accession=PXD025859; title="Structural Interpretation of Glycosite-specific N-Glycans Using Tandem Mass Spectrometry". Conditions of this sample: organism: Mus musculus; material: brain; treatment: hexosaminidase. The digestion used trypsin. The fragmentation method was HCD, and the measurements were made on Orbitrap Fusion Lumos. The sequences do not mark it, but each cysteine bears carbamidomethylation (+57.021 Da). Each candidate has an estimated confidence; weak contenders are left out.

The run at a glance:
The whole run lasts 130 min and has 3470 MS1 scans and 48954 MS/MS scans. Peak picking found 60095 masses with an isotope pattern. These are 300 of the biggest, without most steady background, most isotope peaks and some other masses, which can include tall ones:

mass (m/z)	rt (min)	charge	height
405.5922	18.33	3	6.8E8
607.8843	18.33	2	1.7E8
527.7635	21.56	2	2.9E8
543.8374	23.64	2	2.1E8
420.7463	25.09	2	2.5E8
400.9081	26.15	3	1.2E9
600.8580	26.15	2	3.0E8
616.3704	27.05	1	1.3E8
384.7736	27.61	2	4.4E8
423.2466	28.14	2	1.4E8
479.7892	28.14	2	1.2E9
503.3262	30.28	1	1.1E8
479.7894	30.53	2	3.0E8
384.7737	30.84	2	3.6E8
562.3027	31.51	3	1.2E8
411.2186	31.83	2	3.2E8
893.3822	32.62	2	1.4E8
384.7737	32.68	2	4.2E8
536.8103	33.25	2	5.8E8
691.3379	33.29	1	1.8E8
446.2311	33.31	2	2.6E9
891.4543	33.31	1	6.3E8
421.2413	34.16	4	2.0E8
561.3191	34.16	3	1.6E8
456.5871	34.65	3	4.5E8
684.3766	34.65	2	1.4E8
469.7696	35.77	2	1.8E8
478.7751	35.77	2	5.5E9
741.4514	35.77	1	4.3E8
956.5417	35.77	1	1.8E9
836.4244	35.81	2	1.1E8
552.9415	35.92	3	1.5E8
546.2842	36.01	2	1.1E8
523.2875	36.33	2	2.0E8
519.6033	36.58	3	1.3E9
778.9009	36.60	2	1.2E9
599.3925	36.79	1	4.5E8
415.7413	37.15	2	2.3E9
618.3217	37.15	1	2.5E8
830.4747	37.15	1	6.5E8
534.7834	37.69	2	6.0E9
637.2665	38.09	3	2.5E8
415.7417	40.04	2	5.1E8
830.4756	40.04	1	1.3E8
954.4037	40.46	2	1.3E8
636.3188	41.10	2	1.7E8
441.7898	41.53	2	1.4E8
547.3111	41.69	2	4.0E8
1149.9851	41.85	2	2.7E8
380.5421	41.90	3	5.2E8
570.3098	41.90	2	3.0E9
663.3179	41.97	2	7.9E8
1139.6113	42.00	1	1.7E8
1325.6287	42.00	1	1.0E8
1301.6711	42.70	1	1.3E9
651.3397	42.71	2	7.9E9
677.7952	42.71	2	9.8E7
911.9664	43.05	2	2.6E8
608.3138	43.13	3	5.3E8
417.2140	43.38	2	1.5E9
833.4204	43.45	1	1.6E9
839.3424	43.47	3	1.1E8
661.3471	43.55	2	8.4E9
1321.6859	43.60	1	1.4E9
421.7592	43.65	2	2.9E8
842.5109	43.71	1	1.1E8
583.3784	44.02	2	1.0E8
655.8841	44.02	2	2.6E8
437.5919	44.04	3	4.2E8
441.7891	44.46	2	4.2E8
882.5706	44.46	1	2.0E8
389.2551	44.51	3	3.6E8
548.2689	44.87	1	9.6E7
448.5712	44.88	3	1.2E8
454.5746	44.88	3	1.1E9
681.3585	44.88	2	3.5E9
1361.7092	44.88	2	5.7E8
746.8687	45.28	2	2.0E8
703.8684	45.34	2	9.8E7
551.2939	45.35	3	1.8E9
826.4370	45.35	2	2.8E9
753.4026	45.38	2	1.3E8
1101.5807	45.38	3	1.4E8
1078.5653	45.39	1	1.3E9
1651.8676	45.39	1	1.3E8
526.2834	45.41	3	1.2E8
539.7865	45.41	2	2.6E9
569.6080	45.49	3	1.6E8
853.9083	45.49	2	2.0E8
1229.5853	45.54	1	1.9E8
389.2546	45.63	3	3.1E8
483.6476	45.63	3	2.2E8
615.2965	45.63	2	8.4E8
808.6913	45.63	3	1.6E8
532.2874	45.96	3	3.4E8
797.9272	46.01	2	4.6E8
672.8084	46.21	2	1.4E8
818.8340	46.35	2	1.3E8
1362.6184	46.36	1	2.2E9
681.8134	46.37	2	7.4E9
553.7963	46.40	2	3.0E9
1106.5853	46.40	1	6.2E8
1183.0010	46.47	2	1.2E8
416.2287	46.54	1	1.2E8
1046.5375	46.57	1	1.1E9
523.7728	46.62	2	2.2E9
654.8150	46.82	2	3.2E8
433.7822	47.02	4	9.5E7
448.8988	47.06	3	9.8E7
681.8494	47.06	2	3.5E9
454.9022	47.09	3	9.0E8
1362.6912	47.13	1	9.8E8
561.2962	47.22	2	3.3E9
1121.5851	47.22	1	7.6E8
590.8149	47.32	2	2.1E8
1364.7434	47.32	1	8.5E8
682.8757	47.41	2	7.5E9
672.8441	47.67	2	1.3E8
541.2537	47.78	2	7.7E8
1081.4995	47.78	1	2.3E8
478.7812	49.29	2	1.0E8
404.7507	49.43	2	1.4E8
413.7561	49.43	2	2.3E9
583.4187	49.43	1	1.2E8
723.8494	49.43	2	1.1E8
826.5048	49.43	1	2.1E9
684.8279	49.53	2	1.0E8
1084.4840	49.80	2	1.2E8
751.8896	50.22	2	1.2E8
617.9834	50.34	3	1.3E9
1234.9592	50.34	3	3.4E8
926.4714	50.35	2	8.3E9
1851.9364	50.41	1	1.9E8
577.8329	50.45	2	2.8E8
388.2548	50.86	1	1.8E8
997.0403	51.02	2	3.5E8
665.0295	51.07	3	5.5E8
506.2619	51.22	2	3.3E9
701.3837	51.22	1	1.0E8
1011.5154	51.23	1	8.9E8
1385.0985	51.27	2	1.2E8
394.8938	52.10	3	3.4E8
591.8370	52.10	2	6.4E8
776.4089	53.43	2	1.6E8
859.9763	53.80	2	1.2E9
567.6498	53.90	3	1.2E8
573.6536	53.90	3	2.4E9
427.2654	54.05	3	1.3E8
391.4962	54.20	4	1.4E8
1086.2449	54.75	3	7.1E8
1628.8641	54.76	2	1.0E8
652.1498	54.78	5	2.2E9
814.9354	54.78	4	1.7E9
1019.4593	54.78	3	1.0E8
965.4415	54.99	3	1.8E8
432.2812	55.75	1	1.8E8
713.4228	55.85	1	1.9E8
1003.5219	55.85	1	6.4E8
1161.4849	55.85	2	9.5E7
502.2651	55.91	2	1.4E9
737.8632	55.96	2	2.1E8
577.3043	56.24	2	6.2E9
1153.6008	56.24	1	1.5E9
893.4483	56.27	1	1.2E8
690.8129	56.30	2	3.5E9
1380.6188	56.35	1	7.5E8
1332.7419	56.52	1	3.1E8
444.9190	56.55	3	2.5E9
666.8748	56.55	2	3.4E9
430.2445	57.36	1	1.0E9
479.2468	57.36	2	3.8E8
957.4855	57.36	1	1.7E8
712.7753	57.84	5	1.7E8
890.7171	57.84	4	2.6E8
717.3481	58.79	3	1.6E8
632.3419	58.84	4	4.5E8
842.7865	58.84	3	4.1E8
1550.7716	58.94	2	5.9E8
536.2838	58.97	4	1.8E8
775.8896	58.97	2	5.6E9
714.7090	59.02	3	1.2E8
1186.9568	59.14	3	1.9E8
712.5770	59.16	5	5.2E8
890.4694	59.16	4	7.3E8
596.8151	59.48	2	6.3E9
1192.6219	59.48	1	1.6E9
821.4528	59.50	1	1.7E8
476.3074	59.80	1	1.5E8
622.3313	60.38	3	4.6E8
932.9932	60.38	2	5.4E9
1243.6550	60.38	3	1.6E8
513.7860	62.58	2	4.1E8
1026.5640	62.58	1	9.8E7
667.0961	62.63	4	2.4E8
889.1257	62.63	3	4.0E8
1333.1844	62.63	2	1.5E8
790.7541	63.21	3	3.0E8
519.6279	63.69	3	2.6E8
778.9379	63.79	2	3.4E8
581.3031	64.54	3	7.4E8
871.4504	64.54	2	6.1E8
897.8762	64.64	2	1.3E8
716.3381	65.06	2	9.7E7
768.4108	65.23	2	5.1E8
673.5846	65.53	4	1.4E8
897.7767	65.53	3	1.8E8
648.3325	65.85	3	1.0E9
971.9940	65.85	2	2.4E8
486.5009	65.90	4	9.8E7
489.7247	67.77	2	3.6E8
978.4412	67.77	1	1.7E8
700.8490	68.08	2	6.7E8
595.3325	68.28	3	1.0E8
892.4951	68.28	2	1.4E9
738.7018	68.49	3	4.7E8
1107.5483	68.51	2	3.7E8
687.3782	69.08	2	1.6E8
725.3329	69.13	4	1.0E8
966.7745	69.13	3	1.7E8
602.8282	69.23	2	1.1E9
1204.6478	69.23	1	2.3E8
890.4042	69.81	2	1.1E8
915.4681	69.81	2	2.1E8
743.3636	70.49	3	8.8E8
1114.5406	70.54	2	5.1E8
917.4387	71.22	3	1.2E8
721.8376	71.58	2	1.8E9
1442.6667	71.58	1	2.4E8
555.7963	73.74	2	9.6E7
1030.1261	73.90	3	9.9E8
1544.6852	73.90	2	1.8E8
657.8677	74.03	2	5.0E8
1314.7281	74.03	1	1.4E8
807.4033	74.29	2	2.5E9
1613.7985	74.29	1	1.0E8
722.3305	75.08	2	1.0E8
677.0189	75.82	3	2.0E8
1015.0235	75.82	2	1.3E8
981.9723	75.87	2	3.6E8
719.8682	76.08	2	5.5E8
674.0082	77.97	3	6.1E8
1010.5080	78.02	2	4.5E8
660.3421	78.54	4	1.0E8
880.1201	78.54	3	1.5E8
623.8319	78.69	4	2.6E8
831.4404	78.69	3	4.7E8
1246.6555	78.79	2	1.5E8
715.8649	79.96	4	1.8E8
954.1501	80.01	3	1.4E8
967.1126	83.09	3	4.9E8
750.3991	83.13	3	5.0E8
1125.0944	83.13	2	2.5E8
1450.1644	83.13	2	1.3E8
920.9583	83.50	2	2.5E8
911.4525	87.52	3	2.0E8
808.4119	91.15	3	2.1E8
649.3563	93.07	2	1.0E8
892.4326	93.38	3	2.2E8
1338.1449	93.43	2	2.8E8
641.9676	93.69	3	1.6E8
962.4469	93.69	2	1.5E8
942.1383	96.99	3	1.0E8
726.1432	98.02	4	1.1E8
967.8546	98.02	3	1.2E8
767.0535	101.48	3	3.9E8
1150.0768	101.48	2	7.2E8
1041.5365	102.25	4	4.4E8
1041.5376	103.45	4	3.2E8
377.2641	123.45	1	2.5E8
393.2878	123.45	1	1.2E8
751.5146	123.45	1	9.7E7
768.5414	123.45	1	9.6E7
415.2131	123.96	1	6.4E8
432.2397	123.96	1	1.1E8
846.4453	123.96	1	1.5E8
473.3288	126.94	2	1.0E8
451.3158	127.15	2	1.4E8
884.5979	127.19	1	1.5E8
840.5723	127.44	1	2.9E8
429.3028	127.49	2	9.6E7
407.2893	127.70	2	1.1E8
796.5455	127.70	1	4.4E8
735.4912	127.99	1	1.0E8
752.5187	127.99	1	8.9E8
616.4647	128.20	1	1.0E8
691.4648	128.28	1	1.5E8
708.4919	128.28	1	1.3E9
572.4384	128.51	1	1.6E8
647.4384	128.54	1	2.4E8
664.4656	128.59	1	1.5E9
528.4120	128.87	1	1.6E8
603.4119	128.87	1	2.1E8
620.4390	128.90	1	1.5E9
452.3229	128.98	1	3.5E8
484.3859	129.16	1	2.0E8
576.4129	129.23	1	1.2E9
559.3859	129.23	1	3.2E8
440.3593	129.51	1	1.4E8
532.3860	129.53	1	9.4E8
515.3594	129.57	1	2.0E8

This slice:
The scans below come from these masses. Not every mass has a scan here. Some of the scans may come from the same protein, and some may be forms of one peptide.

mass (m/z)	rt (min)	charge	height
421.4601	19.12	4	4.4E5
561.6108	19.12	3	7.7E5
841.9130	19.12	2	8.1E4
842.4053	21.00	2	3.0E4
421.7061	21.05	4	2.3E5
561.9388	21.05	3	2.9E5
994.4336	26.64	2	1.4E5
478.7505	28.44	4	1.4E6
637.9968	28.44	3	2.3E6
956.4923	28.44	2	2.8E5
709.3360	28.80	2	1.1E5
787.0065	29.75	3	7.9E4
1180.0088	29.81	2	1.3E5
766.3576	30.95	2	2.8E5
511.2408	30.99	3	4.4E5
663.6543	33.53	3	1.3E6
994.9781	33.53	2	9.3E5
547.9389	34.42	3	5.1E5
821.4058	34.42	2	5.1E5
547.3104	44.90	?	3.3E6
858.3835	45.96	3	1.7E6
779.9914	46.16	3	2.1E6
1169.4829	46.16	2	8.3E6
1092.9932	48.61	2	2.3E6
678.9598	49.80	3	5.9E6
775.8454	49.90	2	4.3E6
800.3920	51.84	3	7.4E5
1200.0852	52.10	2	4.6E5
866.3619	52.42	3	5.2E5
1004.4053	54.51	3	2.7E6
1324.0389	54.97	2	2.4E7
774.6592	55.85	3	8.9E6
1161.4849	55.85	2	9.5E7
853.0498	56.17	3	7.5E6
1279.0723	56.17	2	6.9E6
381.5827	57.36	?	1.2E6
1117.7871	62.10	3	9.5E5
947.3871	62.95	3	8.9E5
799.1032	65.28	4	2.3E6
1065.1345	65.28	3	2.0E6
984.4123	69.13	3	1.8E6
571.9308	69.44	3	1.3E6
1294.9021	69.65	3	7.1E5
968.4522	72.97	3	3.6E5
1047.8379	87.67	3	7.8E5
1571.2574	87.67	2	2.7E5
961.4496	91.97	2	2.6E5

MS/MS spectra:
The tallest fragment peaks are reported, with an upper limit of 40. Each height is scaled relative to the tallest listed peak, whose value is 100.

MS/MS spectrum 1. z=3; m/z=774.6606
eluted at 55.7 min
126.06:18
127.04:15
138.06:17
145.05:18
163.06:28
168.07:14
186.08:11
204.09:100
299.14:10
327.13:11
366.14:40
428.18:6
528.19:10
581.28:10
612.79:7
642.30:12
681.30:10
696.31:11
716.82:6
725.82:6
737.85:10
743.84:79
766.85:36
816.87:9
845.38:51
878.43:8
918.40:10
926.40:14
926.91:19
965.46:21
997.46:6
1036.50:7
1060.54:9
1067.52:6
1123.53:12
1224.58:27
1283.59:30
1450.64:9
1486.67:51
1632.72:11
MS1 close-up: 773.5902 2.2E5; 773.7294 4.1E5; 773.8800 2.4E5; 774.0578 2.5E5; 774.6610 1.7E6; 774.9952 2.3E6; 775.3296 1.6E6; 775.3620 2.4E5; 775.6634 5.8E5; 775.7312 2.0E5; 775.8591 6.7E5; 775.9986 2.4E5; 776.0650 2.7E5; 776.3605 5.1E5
Peak annotations: 581.28 -> y4, 997.46 -> y8, 327.13 -> b4-17, 138.06 -> HexNAc fragment, 168.07 -> HexNAc-2H2O, 186.08 -> HexNAc-H2O, 204.09 -> HexNAc, 366.14 -> HexHexNAc, 528.19 -> Hex2HexNAc, 642.30 -> Y0^2, 743.84 -> Y1^2, 816.87 -> Y1+Fuc^2, 845.38 -> Y2^2, 918.40 -> Y2+Fuc^2, 926.40 -> Y3^2, 1283.59 -> Y0, 1486.67 -> Y1, 1632.72 -> Y1+Fuc, 926.91 -> Y3^2+i
Likeliest peptide: N[Glycan:HexNAc2Hex3Fuc1]ATGMEVGWYR
Chance of being right: 90%
From: Myelin-oligodendrocyte glycoprotein (Mog, Q61885)

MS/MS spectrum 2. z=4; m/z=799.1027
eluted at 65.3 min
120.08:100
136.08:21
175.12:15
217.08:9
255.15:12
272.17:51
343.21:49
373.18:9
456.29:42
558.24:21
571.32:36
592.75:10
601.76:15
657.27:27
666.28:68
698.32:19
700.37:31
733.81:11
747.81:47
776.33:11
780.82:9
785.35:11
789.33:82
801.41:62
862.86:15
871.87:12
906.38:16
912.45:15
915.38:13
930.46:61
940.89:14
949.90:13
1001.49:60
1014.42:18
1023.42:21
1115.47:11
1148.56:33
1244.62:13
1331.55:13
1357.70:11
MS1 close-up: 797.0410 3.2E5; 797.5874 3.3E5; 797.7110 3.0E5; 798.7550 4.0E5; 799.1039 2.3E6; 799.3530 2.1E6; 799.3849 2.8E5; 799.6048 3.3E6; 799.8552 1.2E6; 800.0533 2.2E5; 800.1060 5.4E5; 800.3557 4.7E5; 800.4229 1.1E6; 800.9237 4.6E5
Peak annotations: 175.12 -> y1, 272.17 -> y2, 343.21 -> y3, 456.29 -> y4, 571.32 -> y5, 700.37 -> y6, 801.41 -> y7, 930.46 -> y8, 1001.49 -> y9, 1148.56 -> y10, 373.18 -> b3, 698.32 -> b6, 785.35 -> b7, 1115.47 -> b10, 558.24 -> b10^2, 601.76 -> b11^2, 1331.55 -> b12, 666.28 -> b12^2, 747.81 -> b13^2, 871.87 -> b15^2, 915.38 -> b16^2, 1023.42 -> b18^2, 255.15 -> y2-17, 912.45 -> y8-18, 592.75 -> b11-18^2, 657.27 -> b12-18^2, 789.33 -> b14-18^2, 862.86 -> b15-18^2, 906.38 -> b16-18^2, 949.90 -> b17-18^2, 1014.42 -> b18-18^2, 217.08 -> internal TD, 120.08 -> imm F, 136.08 -> imm Y
Likeliest peptide: RTDSTHSSNESEYTFSSEFAETEDIAPR
Chance of being right: 99%
From: Unconventional myosin-Va (Myo5a, Q99104)

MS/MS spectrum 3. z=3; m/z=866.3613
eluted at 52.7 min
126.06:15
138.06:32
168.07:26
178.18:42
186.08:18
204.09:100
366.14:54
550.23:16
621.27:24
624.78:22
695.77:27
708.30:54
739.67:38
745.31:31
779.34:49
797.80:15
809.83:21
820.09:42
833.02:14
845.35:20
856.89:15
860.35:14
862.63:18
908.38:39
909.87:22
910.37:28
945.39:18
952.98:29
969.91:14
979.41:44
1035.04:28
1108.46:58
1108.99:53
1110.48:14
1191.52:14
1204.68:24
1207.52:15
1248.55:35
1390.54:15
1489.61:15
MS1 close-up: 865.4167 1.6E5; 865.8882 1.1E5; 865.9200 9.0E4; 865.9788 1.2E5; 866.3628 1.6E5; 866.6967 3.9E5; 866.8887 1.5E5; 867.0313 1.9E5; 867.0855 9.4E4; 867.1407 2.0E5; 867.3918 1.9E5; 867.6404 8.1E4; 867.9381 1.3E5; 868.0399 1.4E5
Peak annotations: 550.23 -> y4, 621.27 -> y5, 708.30 -> y6, 779.34 -> y7, 908.38 -> y8, 979.41 -> y9, 1108.46 -> y10, 1207.52 -> y11, 1390.54 -> b11, 695.77 -> b11^2, 1489.61 -> b12, 745.31 -> b12^2, 809.83 -> b13^2, 845.35 -> b14^2, 909.87 -> b15^2, 945.39 -> b16^2, 910.37 -> y16-17^2, 860.35 -> precursor-18^3
Likeliest peptide: KMQEEDQEEDQVEAEASADEMR
Chance of being right: 90%
From: Calcium/calmodulin-dependent protein kinase type IV (Camk4, P08414)

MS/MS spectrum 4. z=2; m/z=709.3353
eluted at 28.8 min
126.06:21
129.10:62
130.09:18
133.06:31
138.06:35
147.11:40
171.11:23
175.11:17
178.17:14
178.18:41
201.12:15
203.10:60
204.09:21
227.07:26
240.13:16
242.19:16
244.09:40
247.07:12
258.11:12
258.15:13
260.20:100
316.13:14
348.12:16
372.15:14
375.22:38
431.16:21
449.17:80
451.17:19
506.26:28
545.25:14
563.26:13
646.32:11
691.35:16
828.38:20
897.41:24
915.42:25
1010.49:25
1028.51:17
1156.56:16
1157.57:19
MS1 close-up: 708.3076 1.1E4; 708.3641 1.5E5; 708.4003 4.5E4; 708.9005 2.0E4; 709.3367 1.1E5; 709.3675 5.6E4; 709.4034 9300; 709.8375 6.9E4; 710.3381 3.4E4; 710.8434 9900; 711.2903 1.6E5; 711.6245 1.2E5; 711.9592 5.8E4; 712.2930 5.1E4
Peak annotations: 133.06 -> y1, 545.25 -> y10^2, 171.11 -> b2, 258.15 -> b3, 828.38 -> b9, 915.42 -> b10, 1028.51 -> b11, 1156.56 -> b12, 244.09 -> y2-18, 372.15 -> y3-18, 240.13 -> b3-18, 897.41 -> b10-18, 1010.49 -> b11-18, 1157.57 -> b12+i
Likeliest peptide: LGSASSSHTSIQEN
Chance of being right: 99%
From: Calcium/calmodulin-dependent protein kinase type IV (Camk4, P08414)

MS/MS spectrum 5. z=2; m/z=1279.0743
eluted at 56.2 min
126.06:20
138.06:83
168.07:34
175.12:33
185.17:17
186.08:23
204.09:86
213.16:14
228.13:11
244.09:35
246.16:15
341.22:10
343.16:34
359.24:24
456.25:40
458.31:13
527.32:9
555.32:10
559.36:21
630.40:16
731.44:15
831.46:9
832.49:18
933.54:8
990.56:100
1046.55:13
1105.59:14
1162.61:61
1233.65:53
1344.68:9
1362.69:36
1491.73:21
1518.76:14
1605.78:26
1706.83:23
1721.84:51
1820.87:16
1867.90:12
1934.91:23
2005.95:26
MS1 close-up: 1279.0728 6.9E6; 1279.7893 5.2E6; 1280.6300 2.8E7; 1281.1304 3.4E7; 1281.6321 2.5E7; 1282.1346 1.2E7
Peak annotations: 175.12 -> y1, 831.46 -> y7, 1046.55 -> y9, 228.13 -> b2, 138.06 -> HexNAc fragment, 168.07 -> HexNAc-2H2O, 186.08 -> HexNAc-H2O, 204.09 -> HexNAc, 1518.76 -> Y0, 1721.84 -> Y1, 1867.90 -> Y1+Fuc
Likeliest peptide: VQN[Glycan:HexNAc2Hex3Fuc1]MSQSIEVLDR
Chance of being right: 90%
From: Noelin (Olfm1, O88998)

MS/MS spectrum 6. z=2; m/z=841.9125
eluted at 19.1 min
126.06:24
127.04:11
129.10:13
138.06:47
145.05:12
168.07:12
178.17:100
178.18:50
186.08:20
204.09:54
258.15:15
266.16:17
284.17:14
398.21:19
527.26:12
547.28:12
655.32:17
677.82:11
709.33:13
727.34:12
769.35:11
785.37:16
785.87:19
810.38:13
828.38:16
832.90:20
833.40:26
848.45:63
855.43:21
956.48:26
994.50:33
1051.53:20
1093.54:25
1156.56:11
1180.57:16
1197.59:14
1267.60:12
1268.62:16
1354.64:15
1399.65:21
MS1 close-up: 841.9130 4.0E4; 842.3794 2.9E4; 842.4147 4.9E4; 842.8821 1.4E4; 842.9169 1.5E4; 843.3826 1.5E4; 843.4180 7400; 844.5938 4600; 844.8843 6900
Against scan 4, this peptide measures about 265.15 Da heavier. Recurring here: that scan's b3, b9 and b12. Shifted by that mass, divided by the ion's charge: that scan's y1 to 398.21 (y3 here), y10^2 to 677.82 (y12^2 here).
Peak annotations: 284.17 -> y2, 398.21 -> y3, 527.26 -> y4, 655.32 -> y5, 855.43 -> y7, 956.48 -> y8, 1093.54 -> y9, 547.28 -> y9^2, 1180.57 -> y10, 1267.60 -> y11, 1354.64 -> y12, 677.82 -> y12^2, 785.37 -> y15^2, 258.15 -> b3, 727.34 -> b8, 828.38 -> b9, 1156.56 -> b12, 1399.65 -> b14, 129.10 -> y1-18, 266.16 -> y2-18, 709.33 -> b8-18, 810.38 -> b9-18, 832.90 -> precursor-18^2, 833.40 -> precursor-17^2, 785.87 -> y15^2+i
Likeliest peptide: LGSASSSHTSIQENHK
Chance of being right: 99%
From: Calcium/calmodulin-dependent protein kinase type IV (Camk4, P08414)

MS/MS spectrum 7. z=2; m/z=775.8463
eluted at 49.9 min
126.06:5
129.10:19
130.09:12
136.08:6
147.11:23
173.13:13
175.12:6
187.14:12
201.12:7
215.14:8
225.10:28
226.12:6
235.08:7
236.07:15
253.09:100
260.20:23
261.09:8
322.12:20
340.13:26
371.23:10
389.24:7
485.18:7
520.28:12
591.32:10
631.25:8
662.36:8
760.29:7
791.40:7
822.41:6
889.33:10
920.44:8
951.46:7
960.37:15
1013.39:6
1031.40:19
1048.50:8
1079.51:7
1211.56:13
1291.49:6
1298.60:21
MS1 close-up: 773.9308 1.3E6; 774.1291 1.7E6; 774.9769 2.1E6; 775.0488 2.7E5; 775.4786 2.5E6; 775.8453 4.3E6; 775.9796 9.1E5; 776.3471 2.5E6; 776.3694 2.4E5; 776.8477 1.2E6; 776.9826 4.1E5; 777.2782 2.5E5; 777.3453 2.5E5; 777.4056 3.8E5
Peak annotations: 147.11 -> y1, 260.20 -> y2, 389.24 -> y3, 520.28 -> y4, 591.32 -> y5, 662.36 -> y6, 791.40 -> y7, 920.44 -> y8, 1048.50 -> y9, 1211.56 -> y10, 1298.60 -> y11, 253.09 -> b2, 340.13 -> b3, 631.25 -> b5, 760.29 -> b6, 889.33 -> b7, 960.37 -> b8, 1291.49 -> b11, 129.10 -> y1-18, 130.09 -> y1-17, 371.23 -> y3-18, 235.08 -> b2-18, 322.12 -> b3-18, 485.18 -> b4-18, 1013.39 -> b9-18, 225.10 -> a2, 261.09 -> internal ME, 136.08 -> imm Y
Likeliest peptide: DHSYQEEAAMELK
Chance of being right: 99%
From: Myelin-oligodendrocyte glycoprotein (Mog, Q61885)

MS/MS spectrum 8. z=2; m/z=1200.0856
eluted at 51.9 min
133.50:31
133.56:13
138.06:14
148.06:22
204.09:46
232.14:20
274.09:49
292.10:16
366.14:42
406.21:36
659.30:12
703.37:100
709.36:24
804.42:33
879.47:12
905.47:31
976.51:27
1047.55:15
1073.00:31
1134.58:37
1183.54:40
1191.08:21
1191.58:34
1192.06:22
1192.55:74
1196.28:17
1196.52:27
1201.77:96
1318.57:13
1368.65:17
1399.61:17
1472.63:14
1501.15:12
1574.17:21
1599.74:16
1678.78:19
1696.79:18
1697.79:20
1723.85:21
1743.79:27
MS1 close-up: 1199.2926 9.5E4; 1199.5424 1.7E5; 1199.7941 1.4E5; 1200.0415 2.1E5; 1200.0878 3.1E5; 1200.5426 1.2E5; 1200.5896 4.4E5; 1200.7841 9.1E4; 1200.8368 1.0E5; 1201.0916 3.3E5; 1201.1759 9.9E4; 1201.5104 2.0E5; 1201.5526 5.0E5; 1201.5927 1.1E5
Peak annotations: 406.21 -> y4, 703.37 -> y7, 804.42 -> y8, 905.47 -> y9, 976.51 -> y10, 1047.55 -> y11, 1134.58 -> y12, 1723.85 -> y18, 1696.79 -> b18, 1678.78 -> b18-18, 1191.08 -> precursor-18^2, 1191.58 -> precursor-18^2+i, 1697.79 -> b18+i
Likeliest peptide: AESTSSISSTNSLSAATTPTVGSSR
Chance of being right: 90%
From: SH3-containing GRB2-like protein 3-interacting protein 1 (Sgip1, Q8VD37)

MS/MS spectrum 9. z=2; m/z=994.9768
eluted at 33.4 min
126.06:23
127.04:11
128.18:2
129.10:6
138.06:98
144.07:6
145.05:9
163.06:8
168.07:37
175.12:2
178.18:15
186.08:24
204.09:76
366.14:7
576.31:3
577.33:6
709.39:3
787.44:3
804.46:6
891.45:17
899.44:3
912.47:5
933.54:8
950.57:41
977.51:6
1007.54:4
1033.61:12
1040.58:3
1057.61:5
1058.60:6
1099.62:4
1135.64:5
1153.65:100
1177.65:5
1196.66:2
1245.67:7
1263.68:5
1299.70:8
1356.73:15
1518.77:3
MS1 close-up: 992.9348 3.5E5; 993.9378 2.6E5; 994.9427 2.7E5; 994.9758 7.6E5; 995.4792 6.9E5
Peak annotations: 709.39 -> y6, 804.46 -> b7, 129.10 -> y1-18, 787.44 -> b7-17, 138.06 -> HexNAc fragment, 144.07 -> HexNAc fragment, 168.07 -> HexNAc-2H2O, 186.08 -> HexNAc-H2O, 204.09 -> HexNAc, 366.14 -> HexHexNAc, 577.33 -> Y1^2, 950.57 -> Y0, 1153.65 -> Y1, 1299.70 -> Y1+Fuc, 1356.73 -> Y2, 1518.77 -> Y3
Likeliest peptide: LKFN[Glycan:HexNAc2Hex3Fuc1]STIK
Chance of being right: 90%
From: Gamma-aminobutyric acid receptor subunit gamma-2 (Gabrg2, P22723)

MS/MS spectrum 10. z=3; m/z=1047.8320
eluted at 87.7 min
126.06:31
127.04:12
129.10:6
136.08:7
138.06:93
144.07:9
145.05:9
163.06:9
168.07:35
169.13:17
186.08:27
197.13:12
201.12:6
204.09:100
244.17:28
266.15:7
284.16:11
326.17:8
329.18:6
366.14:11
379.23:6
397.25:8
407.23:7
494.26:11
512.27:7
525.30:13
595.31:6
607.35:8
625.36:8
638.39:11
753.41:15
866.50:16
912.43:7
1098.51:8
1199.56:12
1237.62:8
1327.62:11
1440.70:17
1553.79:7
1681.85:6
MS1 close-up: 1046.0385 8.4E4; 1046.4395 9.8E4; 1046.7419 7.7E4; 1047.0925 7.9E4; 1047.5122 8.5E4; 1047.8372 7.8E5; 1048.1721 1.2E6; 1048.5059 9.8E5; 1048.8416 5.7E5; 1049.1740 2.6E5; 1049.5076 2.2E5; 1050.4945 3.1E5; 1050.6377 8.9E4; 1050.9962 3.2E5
Peak annotations: nothing assigned
Likeliest peptide: no reliable match

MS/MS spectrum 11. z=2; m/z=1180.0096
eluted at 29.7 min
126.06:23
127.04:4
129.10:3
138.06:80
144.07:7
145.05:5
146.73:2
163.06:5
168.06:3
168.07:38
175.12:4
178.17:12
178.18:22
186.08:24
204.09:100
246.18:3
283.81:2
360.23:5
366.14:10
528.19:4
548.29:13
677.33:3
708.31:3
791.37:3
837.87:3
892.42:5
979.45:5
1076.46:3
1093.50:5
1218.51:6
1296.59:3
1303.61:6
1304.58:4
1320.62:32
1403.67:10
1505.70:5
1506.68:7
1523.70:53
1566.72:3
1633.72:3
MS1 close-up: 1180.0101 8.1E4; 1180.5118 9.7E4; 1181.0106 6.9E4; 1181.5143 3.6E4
Peak annotations: 246.18 -> y2, 360.23 -> y3, 548.29 -> y5, 677.33 -> y6, 791.37 -> y7, 892.42 -> y8, 979.45 -> y9, 1093.50 -> y10, 129.10 -> y1-18, 138.06 -> HexNAc fragment, 144.07 -> HexNAc fragment, 168.07 -> HexNAc-2H2O, 186.08 -> HexNAc-H2O, 204.09 -> HexNAc, 366.14 -> HexHexNAc, 528.19 -> Hex2HexNAc, 1320.62 -> Y0, 1523.70 -> Y1
Likeliest peptide: INNSTNEGMNVK carrying about 1038 Da of N-glycan of unsettled composition
Chance of being right: 90%
From: Glutamate receptor ionotropic, NMDA 2A (Grin2a, P35436)

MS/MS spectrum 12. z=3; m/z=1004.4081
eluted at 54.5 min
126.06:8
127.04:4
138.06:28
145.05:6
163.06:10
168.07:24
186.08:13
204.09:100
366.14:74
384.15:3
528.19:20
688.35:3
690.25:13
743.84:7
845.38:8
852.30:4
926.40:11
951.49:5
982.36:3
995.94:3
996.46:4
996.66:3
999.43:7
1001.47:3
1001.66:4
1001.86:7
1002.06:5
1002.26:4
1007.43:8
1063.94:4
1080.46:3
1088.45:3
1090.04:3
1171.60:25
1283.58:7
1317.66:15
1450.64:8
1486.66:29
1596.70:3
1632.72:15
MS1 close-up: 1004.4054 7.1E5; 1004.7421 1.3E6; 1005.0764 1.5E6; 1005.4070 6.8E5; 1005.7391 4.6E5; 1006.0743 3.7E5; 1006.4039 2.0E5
Peak annotations: nothing assigned
Likeliest peptide: no reliable match

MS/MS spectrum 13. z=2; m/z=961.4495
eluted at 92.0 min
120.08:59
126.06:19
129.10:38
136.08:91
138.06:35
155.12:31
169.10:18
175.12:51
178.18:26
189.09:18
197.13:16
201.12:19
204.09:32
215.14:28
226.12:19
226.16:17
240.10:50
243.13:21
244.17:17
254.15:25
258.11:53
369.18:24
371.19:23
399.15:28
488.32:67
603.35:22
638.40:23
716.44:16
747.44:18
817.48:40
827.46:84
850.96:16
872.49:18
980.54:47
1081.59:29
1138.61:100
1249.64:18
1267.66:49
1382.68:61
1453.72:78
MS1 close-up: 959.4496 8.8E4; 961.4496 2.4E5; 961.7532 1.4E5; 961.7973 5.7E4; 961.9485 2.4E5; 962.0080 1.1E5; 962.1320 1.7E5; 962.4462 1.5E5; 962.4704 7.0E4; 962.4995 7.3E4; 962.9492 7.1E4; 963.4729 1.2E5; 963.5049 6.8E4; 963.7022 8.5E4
Peak annotations: 175.12 -> y1, 488.32 -> y4, 603.35 -> y5, 716.44 -> y6, 817.48 -> y7, 980.54 -> y8, 1081.59 -> y9, 1138.61 -> y10, 1267.66 -> y11, 1382.68 -> y12, 1453.72 -> y13, 189.09 -> b2, 1249.64 -> y11-18, 258.11 -> b3-98, 371.19 -> b4-98, 197.13 -> internal TL-18, 201.12 -> internal SI, 215.14 -> internal TL, 136.08 -> imm Y
Likeliest peptide: TSS[Phospho]IADEGTYTLDSILR
Chance of being right: 98%
From: Unconventional myosin-Va (Myo5a, Q99104)

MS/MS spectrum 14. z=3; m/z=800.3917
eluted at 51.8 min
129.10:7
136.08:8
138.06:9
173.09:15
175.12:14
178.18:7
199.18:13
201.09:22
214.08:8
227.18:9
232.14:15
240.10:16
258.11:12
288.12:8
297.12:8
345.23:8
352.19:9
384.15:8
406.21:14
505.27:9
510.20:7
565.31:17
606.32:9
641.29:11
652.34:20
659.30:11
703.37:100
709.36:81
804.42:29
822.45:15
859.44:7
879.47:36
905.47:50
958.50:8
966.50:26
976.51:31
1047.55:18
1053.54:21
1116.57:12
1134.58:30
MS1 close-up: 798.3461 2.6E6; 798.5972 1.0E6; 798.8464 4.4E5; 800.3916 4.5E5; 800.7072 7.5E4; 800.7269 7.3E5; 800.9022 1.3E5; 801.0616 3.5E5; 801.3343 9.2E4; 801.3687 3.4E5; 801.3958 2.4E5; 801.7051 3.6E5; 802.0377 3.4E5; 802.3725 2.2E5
Same neutral mass as scan 8, in a different charge state and at about the same time. The peaks in common include that scan's y4, y7, y8, y9, y10, y11 and y12.
Peak annotations: 175.12 -> y1, 406.21 -> y4, 505.27 -> y5, 606.32 -> y6, 703.37 -> y7, 352.19 -> y7^2, 804.42 -> y8, 905.47 -> y9, 976.51 -> y10, 1047.55 -> y11, 1134.58 -> y12, 201.09 -> b2, 288.12 -> b3, 958.50 -> y10-18, 1116.57 -> y12-18, 173.09 -> a2
Likeliest peptide: AESTSSISSTNSLSAATTPTVGSSR
Chance of being right: 99%
From: SH3-containing GRB2-like protein 3-interacting protein 1 (Sgip1, Q8VD37)

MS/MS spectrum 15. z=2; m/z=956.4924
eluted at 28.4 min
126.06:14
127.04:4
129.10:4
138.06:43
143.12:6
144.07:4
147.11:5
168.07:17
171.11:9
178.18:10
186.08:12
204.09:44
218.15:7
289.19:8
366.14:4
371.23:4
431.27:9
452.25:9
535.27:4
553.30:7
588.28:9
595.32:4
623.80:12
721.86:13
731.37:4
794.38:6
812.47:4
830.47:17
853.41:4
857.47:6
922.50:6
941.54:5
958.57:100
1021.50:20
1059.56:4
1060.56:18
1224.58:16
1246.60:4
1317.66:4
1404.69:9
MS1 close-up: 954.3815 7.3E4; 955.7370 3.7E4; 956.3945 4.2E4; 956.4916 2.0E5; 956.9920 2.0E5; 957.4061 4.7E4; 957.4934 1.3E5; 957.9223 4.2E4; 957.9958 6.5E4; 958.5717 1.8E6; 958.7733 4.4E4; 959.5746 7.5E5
Peak annotations: 147.11 -> y1, 218.15 -> y2, 289.19 -> y3, 452.25 -> y4, 553.30 -> y5, 922.50 -> y9, 1059.56 -> y10, 1317.66 -> y13, 1404.69 -> y14, 171.11 -> b2, 371.23 -> b4, 595.32 -> b6, 853.41 -> b9, 588.28 -> b12^2, 1246.60 -> b13, 623.80 -> b13^2, 129.10 -> y1-18, 721.86 -> b15-18^2, 143.12 -> a2
Likeliest peptide: AVVTHSSGNHGQALTYAAK
Chance of being right: 99%
From: Serine racemase (Srr, Q9QZX7)

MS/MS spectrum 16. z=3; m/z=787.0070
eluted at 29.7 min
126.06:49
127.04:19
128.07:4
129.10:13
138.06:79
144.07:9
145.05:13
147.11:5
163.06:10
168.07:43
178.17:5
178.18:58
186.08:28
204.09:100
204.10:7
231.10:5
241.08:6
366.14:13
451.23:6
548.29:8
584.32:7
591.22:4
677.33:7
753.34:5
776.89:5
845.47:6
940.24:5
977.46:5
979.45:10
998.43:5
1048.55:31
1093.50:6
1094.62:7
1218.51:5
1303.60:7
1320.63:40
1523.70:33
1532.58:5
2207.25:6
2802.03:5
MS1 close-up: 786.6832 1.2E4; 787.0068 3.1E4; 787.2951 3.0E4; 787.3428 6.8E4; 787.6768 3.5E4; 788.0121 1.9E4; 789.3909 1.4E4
Peak annotations: 147.11 -> y1, 548.29 -> y5, 677.33 -> y6, 979.45 -> y9, 1093.50 -> y10, 129.10 -> y1-18, 138.06 -> HexNAc fragment, 144.07 -> HexNAc fragment, 168.07 -> HexNAc-2H2O, 186.08 -> HexNAc-H2O, 204.09 -> HexNAc, 366.14 -> HexHexNAc, 1320.63 -> Y0, 1523.70 -> Y1
Likeliest peptide: INNSTNEGMNVK carrying about 1038 Da of N-glycan of unsettled composition
Chance of being right: 90%
From: Glutamate receptor ionotropic, NMDA 2A (Grin2a, P35436)

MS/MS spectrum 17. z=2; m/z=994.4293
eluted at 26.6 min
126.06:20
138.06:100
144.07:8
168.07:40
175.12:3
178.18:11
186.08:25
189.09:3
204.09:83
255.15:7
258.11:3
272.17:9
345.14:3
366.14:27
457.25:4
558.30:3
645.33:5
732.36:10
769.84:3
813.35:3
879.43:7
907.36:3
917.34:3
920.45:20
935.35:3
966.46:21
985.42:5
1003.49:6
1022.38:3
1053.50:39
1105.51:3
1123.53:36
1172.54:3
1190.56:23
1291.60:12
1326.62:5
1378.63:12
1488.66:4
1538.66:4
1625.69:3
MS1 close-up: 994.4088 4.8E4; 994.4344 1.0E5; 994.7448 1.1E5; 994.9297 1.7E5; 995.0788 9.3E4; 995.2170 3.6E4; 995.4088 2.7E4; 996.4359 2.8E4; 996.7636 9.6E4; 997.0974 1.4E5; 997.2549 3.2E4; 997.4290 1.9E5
Peak annotations: 175.12 -> y1, 272.17 -> y2, 457.25 -> y4, 558.30 -> y5, 645.33 -> y6, 732.36 -> y7, 879.43 -> y8, 966.46 -> y9, 1053.50 -> y10, 1190.56 -> y11, 1291.60 -> y12, 1378.63 -> y13, 1538.66 -> y14, 769.84 -> y14^2, 1625.69 -> y15, 813.35 -> y15^2, 189.09 -> b2, 935.35 -> b9, 1022.38 -> b10, 255.15 -> y2-17, 1172.54 -> y11-18, 258.11 -> b3-18, 345.14 -> b4-18, 917.34 -> b9-18, 907.36 -> a9, 985.42 -> precursor-18^2
Likeliest peptide: TSSSSCSTHSSFSSTGQPR
Chance of being right: 99%
From: Rho guanine nucleotide exchange factor 6 (Arhgef6, Q8K4I3)

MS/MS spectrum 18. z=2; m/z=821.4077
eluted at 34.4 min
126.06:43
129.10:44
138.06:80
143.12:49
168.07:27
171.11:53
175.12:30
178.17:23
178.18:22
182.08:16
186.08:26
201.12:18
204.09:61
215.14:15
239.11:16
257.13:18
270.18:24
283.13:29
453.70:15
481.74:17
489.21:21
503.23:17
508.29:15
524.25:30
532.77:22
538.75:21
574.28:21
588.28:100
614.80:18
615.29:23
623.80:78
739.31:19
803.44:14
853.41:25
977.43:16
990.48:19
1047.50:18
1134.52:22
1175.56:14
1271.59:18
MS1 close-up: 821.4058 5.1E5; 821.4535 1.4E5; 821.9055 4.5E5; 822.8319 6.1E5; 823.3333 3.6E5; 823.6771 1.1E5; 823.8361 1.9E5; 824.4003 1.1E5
Relative to scan 15, the neutral mass is about 270.17 Da lighter. Shared peaks include scan 15's b2, b9, b12^2 and b13^2. Shifted by that mass: that scan's y4 to 182.08 (y1 here), y5 to 283.13 (y2 here), y14 to 1134.52 (y11 here).
Peak annotations: 182.08 -> y1, 283.13 -> y2, 1134.52 -> y11, 1271.59 -> y12, 171.11 -> b2, 270.18 -> b3, 508.29 -> b5, 853.41 -> b9, 990.48 -> b10, 1047.50 -> b11, 524.25 -> b11^2, 1175.56 -> b12, 588.28 -> b12^2, 623.80 -> b13^2, 614.80 -> b13-18^2, 615.29 -> b13-17^2, 143.12 -> a2, 201.12 -> internal VT, 215.14 -> internal LT, 239.11 -> internal TH, 257.13 -> internal GQA
Likeliest peptide: AVVTHSSGNHGQALTY
Chance of being right: 99%
From: Serine racemase (Srr, Q9QZX7)

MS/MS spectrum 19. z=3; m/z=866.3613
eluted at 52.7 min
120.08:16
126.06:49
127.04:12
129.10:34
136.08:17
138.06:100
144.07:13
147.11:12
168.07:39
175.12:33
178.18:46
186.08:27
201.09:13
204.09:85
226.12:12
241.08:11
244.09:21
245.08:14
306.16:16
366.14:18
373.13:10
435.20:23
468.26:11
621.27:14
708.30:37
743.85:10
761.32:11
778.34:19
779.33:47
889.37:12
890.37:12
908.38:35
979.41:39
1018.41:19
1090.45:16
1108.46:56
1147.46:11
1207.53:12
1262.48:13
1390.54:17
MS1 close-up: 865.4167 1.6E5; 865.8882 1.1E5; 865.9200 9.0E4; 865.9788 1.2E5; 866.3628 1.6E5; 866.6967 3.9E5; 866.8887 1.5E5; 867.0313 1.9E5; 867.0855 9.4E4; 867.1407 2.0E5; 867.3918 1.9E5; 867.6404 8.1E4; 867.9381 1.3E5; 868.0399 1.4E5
The same precursor as scan 3 and at about the same time. Recurring here: scan 3's b11, y5, y6, y7, y8, y9, y10 and y11.
Peak annotations: 175.12 -> y1, 306.16 -> y2, 435.20 -> y3, 621.27 -> y5, 708.30 -> y6, 779.33 -> y7, 908.38 -> y8, 979.41 -> y9, 1108.46 -> y10, 1207.53 -> y11, 761.32 -> b6, 889.37 -> b7, 1018.41 -> b8, 1147.46 -> b9, 1262.48 -> b10, 1390.54 -> b11, 890.37 -> y8-18, 1090.45 -> y10-18, 201.09 -> internal EA, 244.09 -> internal DQ, 245.08 -> internal ED, 373.13 -> internal EDQ
Likeliest peptide: KMQEEDQEEDQVEAEASADEMR
Chance of being right: 99%
From: Calcium/calmodulin-dependent protein kinase type IV (Camk4, P08414)

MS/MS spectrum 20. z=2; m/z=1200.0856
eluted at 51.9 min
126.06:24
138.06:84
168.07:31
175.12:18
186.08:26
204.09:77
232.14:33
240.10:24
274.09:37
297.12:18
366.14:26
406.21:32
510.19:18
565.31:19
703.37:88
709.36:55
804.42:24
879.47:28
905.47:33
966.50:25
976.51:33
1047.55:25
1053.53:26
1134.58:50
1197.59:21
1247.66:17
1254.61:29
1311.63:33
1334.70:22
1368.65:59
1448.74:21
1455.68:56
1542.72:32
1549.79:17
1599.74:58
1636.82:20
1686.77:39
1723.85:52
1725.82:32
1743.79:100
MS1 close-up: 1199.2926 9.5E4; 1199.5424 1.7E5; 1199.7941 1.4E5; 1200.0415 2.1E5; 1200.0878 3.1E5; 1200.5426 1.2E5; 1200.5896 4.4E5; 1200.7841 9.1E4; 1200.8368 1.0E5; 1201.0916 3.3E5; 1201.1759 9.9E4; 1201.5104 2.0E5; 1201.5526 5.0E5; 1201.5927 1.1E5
The same precursor as scan 8 and at about the same time. Shared peaks include that scan's y4, y7, y8, y9, y10, y11, y12 and y18.
Peak annotations: 175.12 -> y1, 406.21 -> y4, 703.37 -> y7, 804.42 -> y8, 905.47 -> y9, 976.51 -> y10, 1047.55 -> y11, 1134.58 -> y12, 1247.66 -> y13, 1334.70 -> y14, 1448.74 -> y15, 1549.79 -> y16, 1636.82 -> y17, 1723.85 -> y18
Likeliest peptide: AESTSSISSTNSLSAATTPTVGSSR
Chance of being right: 99%
From: SH3-containing GRB2-like protein 3-interacting protein 1 (Sgip1, Q8VD37)

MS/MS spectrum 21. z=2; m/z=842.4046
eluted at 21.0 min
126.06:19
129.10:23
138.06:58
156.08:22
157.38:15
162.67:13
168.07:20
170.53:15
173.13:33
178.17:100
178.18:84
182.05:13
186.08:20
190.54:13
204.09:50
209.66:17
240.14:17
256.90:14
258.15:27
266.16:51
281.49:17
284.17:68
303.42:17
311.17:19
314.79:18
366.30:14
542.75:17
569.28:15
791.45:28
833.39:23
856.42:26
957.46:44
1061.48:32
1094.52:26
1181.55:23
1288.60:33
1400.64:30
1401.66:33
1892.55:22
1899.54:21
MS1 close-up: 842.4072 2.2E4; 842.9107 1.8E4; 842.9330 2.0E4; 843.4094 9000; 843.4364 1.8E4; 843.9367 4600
Compared with scan 6, this peptide measures about 0.98 Da heavier. Recurring here: scan 6's b3 and y2. Moved by the same mass: scan 6's b14 to 1400.64, y7 to 856.42, y8 to 957.46, y9 to 1094.52, y10 to 1181.55.
Peak annotations: 284.17 -> y2, 856.42 -> y7, 957.46 -> y8, 1094.52 -> y9, 1181.55 -> y10, 258.15 -> b3, 1400.64 -> b14, 129.10 -> y1-18, 266.16 -> y2-18, 240.14 -> b3-18, 311.17 -> b4-18, 833.39 -> precursor-18^2
Likeliest peptide: LGSASSSHTSIQEN[Deamidated]HK
Chance of being right: 90%
From: Calcium/calmodulin-dependent protein kinase type IV (Camk4, P08414)

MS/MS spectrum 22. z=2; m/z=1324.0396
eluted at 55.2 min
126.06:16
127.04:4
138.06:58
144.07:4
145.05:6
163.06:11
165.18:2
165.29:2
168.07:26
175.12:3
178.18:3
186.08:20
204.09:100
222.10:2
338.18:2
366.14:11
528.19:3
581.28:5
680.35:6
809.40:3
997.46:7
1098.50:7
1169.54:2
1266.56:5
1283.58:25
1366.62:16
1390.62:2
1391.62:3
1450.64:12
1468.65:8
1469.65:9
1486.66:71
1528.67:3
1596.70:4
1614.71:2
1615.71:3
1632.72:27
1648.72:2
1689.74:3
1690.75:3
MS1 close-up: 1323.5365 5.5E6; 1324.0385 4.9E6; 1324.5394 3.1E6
Peak annotations: 175.12 -> y1, 338.18 -> y2, 581.28 -> y4, 680.35 -> y5, 809.40 -> y6, 997.46 -> y8, 1098.50 -> y9, 1169.54 -> y10, 138.06 -> HexNAc fragment, 144.07 -> HexNAc fragment, 168.07 -> HexNAc-2H2O, 186.08 -> HexNAc-H2O, 204.09 -> HexNAc, 366.14 -> HexHexNAc, 528.19 -> Hex2HexNAc, 1283.58 -> Y0, 1486.66 -> Y1, 1632.72 -> Y1+Fuc, 1689.74 -> Y2, 1690.75 -> Y2+i
Likeliest peptide: N[Glycan:HexNAc2Hex5Fuc1]ATGMEVGWYR with an M+1 precursor
Chance of being right: 90%
From: Myelin-oligodendrocyte glycoprotein (Mog, Q61885)

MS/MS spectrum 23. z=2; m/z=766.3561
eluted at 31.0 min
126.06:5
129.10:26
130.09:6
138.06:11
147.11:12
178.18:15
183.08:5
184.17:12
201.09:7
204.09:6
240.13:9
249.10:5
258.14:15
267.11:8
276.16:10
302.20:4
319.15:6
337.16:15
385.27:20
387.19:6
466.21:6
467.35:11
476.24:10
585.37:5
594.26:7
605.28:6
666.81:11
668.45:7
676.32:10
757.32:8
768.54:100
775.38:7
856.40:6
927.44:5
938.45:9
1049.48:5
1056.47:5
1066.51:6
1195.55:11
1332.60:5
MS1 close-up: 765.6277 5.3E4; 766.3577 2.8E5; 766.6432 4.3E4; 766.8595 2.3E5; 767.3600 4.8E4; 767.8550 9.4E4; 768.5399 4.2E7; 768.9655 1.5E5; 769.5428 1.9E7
Peak annotations: 147.11 -> y1, 276.16 -> y2, 476.24 -> y4, 605.28 -> y5, 676.32 -> y6, 775.38 -> y7, 938.45 -> y8, 1066.51 -> y9, 1195.55 -> y10, 1332.60 -> y11, 666.81 -> y11^2, 337.16 -> b3, 466.21 -> b4, 594.26 -> b5, 757.32 -> b6, 856.40 -> b7, 927.44 -> b8, 1056.47 -> b9, 129.10 -> y1-18, 130.09 -> y1-17, 258.14 -> y2-18, 387.19 -> y3-18, 1049.48 -> y9-17, 183.08 -> b2-17, 319.15 -> b3-18, 201.09 -> internal AE, 249.10 -> internal HE-18, 267.11 -> internal HE
Likeliest peptide: AQHEQYVAEAEEK
Chance of being right: 99%
From: CAP-Gly domain-containing linker protein 2 (Clip2, Q9Z0H8)

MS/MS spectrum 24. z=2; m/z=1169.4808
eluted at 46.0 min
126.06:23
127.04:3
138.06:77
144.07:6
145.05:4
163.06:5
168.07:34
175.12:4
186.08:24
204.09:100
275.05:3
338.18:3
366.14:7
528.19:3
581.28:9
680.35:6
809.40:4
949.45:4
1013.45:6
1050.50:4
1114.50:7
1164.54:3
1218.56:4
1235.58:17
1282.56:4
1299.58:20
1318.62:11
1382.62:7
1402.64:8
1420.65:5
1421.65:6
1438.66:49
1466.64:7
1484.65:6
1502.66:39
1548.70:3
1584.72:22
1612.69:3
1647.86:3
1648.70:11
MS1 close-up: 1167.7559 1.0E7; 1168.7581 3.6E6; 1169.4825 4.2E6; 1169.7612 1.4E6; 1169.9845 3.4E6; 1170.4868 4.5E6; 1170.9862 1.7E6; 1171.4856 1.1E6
Peak annotations: 175.12 -> y1, 338.18 -> y2, 581.28 -> y4, 680.35 -> y5, 809.40 -> y6, 1013.45 -> y8, 1114.50 -> y9, 949.45 -> y8-64, 1050.50 -> y9-64, 138.06 -> HexNAc fragment, 144.07 -> HexNAc fragment, 168.07 -> HexNAc-2H2O, 186.08 -> HexNAc-H2O, 204.09 -> HexNAc, 366.14 -> HexHexNAc, 528.19 -> Hex2HexNAc, 1299.58 -> Y0, 1502.66 -> Y1
Likeliest peptide: N[Glycan:HexNAc2Hex3Fuc1]ATGM[Oxidation]EVGWYR
Chance of being right: 90%
From: Myelin-oligodendrocyte glycoprotein (Mog, Q61885)

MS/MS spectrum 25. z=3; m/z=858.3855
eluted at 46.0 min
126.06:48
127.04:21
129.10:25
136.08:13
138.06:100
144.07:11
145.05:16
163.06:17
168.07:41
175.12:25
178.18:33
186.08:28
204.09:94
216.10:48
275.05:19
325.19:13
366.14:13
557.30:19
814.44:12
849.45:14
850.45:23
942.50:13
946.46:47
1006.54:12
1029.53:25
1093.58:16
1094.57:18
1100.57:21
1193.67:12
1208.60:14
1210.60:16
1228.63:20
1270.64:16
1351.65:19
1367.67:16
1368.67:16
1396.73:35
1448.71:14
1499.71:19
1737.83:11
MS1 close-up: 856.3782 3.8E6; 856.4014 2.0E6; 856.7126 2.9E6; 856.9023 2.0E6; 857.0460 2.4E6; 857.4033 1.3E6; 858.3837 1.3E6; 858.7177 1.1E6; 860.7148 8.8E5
Peak annotations: nothing assigned
Likeliest peptide: unassigned

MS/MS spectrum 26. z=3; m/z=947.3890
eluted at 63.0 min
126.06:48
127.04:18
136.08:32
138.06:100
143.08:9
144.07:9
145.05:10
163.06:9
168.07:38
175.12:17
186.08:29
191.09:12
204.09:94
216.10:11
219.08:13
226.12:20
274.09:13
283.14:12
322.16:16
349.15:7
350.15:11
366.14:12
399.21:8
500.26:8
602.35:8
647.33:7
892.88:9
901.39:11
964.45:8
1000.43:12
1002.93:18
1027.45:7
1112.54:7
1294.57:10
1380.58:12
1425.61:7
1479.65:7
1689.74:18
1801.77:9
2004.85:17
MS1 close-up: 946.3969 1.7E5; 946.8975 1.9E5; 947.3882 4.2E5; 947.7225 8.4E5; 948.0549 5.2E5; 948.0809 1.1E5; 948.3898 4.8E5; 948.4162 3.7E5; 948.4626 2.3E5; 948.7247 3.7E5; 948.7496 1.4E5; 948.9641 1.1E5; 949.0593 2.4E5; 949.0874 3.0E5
Peak annotations: 175.12 -> y1, 399.21 -> y3, 500.26 -> y4, 647.33 -> y5, 219.08 -> b2, 191.09 -> a2, 138.06 -> HexNAc fragment, 144.07 -> HexNAc fragment, 168.07 -> HexNAc-2H2O, 186.08 -> HexNAc-H2O, 204.09 -> HexNAc, 366.14 -> HexHexNAc, 901.39 -> Y0^2, 1002.93 -> Y1^2, 1801.77 -> Y0, 2004.85 -> Y1, 216.10 -> internal NT
Likeliest peptide: SMVDFMNTDNFTSHR plus an N-glycan near 1038 Da; its composition is open
Chance of being right: 90%
From: Noelin (Olfm1, O88998)

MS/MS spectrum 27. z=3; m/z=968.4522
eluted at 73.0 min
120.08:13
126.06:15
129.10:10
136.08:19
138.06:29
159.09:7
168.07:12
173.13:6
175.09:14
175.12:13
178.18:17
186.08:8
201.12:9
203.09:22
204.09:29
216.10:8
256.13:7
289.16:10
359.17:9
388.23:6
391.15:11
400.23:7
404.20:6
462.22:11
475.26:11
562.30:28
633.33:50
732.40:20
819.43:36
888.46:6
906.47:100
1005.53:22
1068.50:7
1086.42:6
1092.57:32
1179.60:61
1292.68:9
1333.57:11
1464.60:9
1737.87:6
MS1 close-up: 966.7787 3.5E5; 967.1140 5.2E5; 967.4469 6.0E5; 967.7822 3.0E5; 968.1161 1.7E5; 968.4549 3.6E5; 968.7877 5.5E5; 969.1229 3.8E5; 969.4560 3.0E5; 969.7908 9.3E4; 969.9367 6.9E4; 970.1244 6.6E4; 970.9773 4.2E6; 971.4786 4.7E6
Peak annotations: 175.12 -> y1, 289.16 -> y3, 388.23 -> y4, 475.26 -> y5, 562.30 -> y6, 633.33 -> y7, 732.40 -> y8, 819.43 -> y9, 906.47 -> y10, 1005.53 -> y11, 1092.57 -> y12, 1179.60 -> y13, 1292.68 -> y14, 1737.87 -> y19, 203.09 -> b2, 391.15 -> b4, 888.46 -> y10-18, 1068.50 -> b11-98, 175.09 -> a2, 173.13 -> internal SI-28, 201.12 -> internal SI, 359.17 -> internal AMGV
Likeliest peptide: MAMGVSALTHS[Phospho]PSSSSISSVSSVASSVGGR
Chance of being right: 50%
Other candidates: MAMGVS[Phospho]ALTHSPSSSSISSVSSVASSVGGR (25%); MAMGVSALT[Phospho]HSPSSSSISSVSSVASSVGGR (10%)
From: CAP-Gly domain-containing linker protein 2 (Clip2, Q9Z0H8)

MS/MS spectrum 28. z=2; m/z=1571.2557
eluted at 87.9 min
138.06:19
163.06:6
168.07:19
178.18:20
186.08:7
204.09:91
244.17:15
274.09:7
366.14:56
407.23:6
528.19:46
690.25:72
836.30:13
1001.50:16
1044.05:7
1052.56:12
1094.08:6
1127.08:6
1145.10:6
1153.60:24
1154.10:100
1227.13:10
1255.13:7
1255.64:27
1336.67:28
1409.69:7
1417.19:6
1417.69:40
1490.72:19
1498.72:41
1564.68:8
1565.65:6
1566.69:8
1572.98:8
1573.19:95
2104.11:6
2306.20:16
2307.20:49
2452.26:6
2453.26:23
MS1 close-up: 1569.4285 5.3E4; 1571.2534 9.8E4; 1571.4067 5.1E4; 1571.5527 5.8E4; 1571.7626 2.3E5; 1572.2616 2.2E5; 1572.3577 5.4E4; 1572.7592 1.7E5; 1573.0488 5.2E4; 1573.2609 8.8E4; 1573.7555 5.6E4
Peak annotations: nothing assigned
Likeliest peptide: no peptide assigned

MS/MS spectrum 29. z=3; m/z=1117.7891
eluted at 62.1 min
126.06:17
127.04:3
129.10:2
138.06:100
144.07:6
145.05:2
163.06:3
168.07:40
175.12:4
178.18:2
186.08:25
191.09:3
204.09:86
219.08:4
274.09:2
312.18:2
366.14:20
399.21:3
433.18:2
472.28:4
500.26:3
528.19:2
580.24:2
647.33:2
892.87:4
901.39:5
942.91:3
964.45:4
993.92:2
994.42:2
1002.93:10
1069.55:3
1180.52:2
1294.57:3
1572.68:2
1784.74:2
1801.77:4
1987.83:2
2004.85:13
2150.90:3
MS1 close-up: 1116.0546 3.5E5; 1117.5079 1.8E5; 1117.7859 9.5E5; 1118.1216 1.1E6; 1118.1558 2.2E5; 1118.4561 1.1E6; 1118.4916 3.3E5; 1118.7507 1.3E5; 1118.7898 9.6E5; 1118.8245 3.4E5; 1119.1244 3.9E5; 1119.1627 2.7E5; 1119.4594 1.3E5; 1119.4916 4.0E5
Peak annotations: 175.12 -> y1, 312.18 -> y2, 399.21 -> y3, 500.26 -> y4, 647.33 -> y5, 219.08 -> b2, 433.18 -> b4, 580.24 -> b5, 191.09 -> a2, 138.06 -> HexNAc fragment, 144.07 -> HexNAc fragment, 168.07 -> HexNAc-2H2O, 186.08 -> HexNAc-H2O, 204.09 -> HexNAc, 366.14 -> HexHexNAc, 528.19 -> Hex2HexNAc, 901.39 -> Y0^2, 1002.93 -> Y1^2, 1801.77 -> Y0, 2004.85 -> Y1, 2150.90 -> Y1+Fuc
Likeliest peptide: SMVDFMNTDNFTSHR plus an N-glycan near 1550 Da; its composition is open
Chance of being right: 90%
From: Noelin (Olfm1, O88998)

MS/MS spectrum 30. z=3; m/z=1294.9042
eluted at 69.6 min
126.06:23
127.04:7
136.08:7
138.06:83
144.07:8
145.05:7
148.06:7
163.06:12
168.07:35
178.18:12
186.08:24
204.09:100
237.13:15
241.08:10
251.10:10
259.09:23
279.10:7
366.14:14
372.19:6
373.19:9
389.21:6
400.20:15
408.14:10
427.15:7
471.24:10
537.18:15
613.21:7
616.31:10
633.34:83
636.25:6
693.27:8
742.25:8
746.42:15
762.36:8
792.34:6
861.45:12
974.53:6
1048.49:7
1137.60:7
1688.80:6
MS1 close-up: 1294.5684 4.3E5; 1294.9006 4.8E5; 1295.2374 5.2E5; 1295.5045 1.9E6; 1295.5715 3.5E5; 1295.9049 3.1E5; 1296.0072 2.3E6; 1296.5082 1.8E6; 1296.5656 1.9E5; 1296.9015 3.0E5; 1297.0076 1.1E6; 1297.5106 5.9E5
Peak annotations: nothing assigned
Likeliest peptide: no confident match

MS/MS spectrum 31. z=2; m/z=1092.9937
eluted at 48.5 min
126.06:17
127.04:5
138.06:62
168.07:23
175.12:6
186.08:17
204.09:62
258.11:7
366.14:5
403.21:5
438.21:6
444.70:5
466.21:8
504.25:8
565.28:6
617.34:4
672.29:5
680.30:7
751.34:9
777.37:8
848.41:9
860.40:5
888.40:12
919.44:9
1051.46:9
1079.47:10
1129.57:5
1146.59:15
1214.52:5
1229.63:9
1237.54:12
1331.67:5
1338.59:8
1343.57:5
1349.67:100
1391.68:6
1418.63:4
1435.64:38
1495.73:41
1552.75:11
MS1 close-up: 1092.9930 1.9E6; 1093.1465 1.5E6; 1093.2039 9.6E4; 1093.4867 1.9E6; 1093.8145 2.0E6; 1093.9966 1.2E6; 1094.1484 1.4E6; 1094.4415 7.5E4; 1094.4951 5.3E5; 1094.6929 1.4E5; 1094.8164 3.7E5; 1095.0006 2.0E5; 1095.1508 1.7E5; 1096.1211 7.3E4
Peak annotations: nothing assigned
Likeliest peptide: no peptide assigned

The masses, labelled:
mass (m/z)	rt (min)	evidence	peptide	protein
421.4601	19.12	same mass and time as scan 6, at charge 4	LGSASSSHTSIQENHK	Camk4
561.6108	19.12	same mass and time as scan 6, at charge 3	LGSASSSHTSIQENHK	Camk4
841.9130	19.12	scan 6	LGSASSSHTSIQENHK	Camk4
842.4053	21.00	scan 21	LGSASSSHTSIQEN[Deamidated]HK	Camk4
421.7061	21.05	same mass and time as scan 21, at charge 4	LGSASSSHTSIQEN[Deamidated]HK	Camk4
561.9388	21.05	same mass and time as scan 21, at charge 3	LGSASSSHTSIQEN[Deamidated]HK	Camk4
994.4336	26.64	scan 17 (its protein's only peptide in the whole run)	TSSSSCSTHSSFSSTGQPR	Arhgef6 (rests on one peptide)
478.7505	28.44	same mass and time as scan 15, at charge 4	AVVTHSSGNHGQALTYAAK	Srr
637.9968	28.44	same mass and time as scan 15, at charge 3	AVVTHSSGNHGQALTYAAK	Srr
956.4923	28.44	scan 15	AVVTHSSGNHGQALTYAAK	Srr
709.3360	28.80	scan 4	LGSASSSHTSIQEN	Camk4
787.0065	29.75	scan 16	INNSTNEGMNVK plus an N-glycan near 1038 Da; its composition is open	Grin2a
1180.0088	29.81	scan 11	INNSTNEGMNVK, glycosylated (about 1038 Da of glycan, composition uncertain)	Grin2a
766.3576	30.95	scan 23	AQHEQYVAEAEEK	Clip2
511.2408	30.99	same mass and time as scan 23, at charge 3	AQHEQYVAEAEEK	Clip2
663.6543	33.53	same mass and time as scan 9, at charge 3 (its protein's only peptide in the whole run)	LKFN[Glycan:HexNAc2Hex3Fuc1]STIK	Gabrg2 (rests on one peptide)
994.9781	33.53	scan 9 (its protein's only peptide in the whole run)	LKFN[Glycan:HexNAc2Hex3Fuc1]STIK	Gabrg2 (rests on one peptide)
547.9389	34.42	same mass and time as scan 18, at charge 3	AVVTHSSGNHGQALTY	Srr
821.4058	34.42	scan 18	AVVTHSSGNHGQALTY	Srr
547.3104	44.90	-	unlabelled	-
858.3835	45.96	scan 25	unlabelled	-
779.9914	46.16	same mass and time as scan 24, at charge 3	N[Glycan:HexNAc2Hex3Fuc1]ATGM[Oxidation]EVGWYR	Mog
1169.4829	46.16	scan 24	N[Glycan:HexNAc2Hex3Fuc1]ATGM[Oxidation]EVGWYR	Mog
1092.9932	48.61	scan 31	unlabelled	-
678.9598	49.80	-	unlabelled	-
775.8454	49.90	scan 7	DHSYQEEAAMELK	Mog
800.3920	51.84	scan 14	AESTSSISSTNSLSAATTPTVGSSR	Sgip1
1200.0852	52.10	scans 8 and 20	AESTSSISSTNSLSAATTPTVGSSR	Sgip1
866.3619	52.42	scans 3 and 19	KMQEEDQEEDQVEAEASADEMR	Camk4
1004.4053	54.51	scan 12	unlabelled	-
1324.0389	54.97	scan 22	N[Glycan:HexNAc2Hex5Fuc1]ATGMEVGWYR with an M+1 precursor	Mog
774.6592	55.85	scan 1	N[Glycan:HexNAc2Hex3Fuc1]ATGMEVGWYR	Mog
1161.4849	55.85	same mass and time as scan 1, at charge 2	N[Glycan:HexNAc2Hex3Fuc1]ATGMEVGWYR	Mog
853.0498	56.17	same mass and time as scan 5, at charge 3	VQN[Glycan:HexNAc2Hex3Fuc1]MSQSIEVLDR	Olfm1
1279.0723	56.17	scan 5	VQN[Glycan:HexNAc2Hex3Fuc1]MSQSIEVLDR	Olfm1
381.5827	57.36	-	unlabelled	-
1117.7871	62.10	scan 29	SMVDFMNTDNFTSHR with an N-glycan of about 1550 Da, composition not settled	Olfm1
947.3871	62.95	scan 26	SMVDFMNTDNFTSHR plus an N-glycan near 1038 Da; its composition is open	Olfm1
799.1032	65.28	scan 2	RTDSTHSSNESEYTFSSEFAETEDIAPR	Myo5a
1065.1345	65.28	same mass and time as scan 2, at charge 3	RTDSTHSSNESEYTFSSEFAETEDIAPR	Myo5a
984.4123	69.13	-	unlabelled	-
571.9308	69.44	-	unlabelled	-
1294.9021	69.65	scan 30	unlabelled	-
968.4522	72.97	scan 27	MAMGVSALTHS[Phospho]PSSSSISSVSSVASSVGGR (site uncertain)	Clip2
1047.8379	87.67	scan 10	unlabelled	-
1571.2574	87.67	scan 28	unlabelled	-
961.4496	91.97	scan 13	TSS[Phospho]IADEGTYTLDSILR	Myo5a

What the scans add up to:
- Scans 1, 7, 22 and 24: 2 peptides of Myelin-oligodendrocyte glycoprotein (Mog, Q61885). These scans cover residues 59-69 and 130-142 of its 246 residues.
- Scans 2 and 13: 2 peptides of Unconventional myosin-Va (Myo5a, Q99104). These scans cover residues 1112-1139 and 1648-1664 of its 1853 residues.
- Scans 3, 4, 6, 19 and 21: 3 peptides of Calcium/calmodulin-dependent protein kinase type IV (Camk4, P08414). These scans cover residues 335-350 and 371-392 of its 469 residues.
- Scans 5, 26 and 29: 2 peptides of Noelin (Olfm1, O88998). These scans cover residues 101-113 and 279-293 of its 485 residues.
- Scans 15 and 18: 2 peptides of Serine racemase (Srr, Q9QZX7). These scans cover residues 78-96 of its 339 residues.
- Scans 23 and 27: 2 peptides of CAP-Gly domain-containing linker protein 2 (Clip2, Q9Z0H8). These scans cover residues 305-334 and 402-414 of its 1047 residues.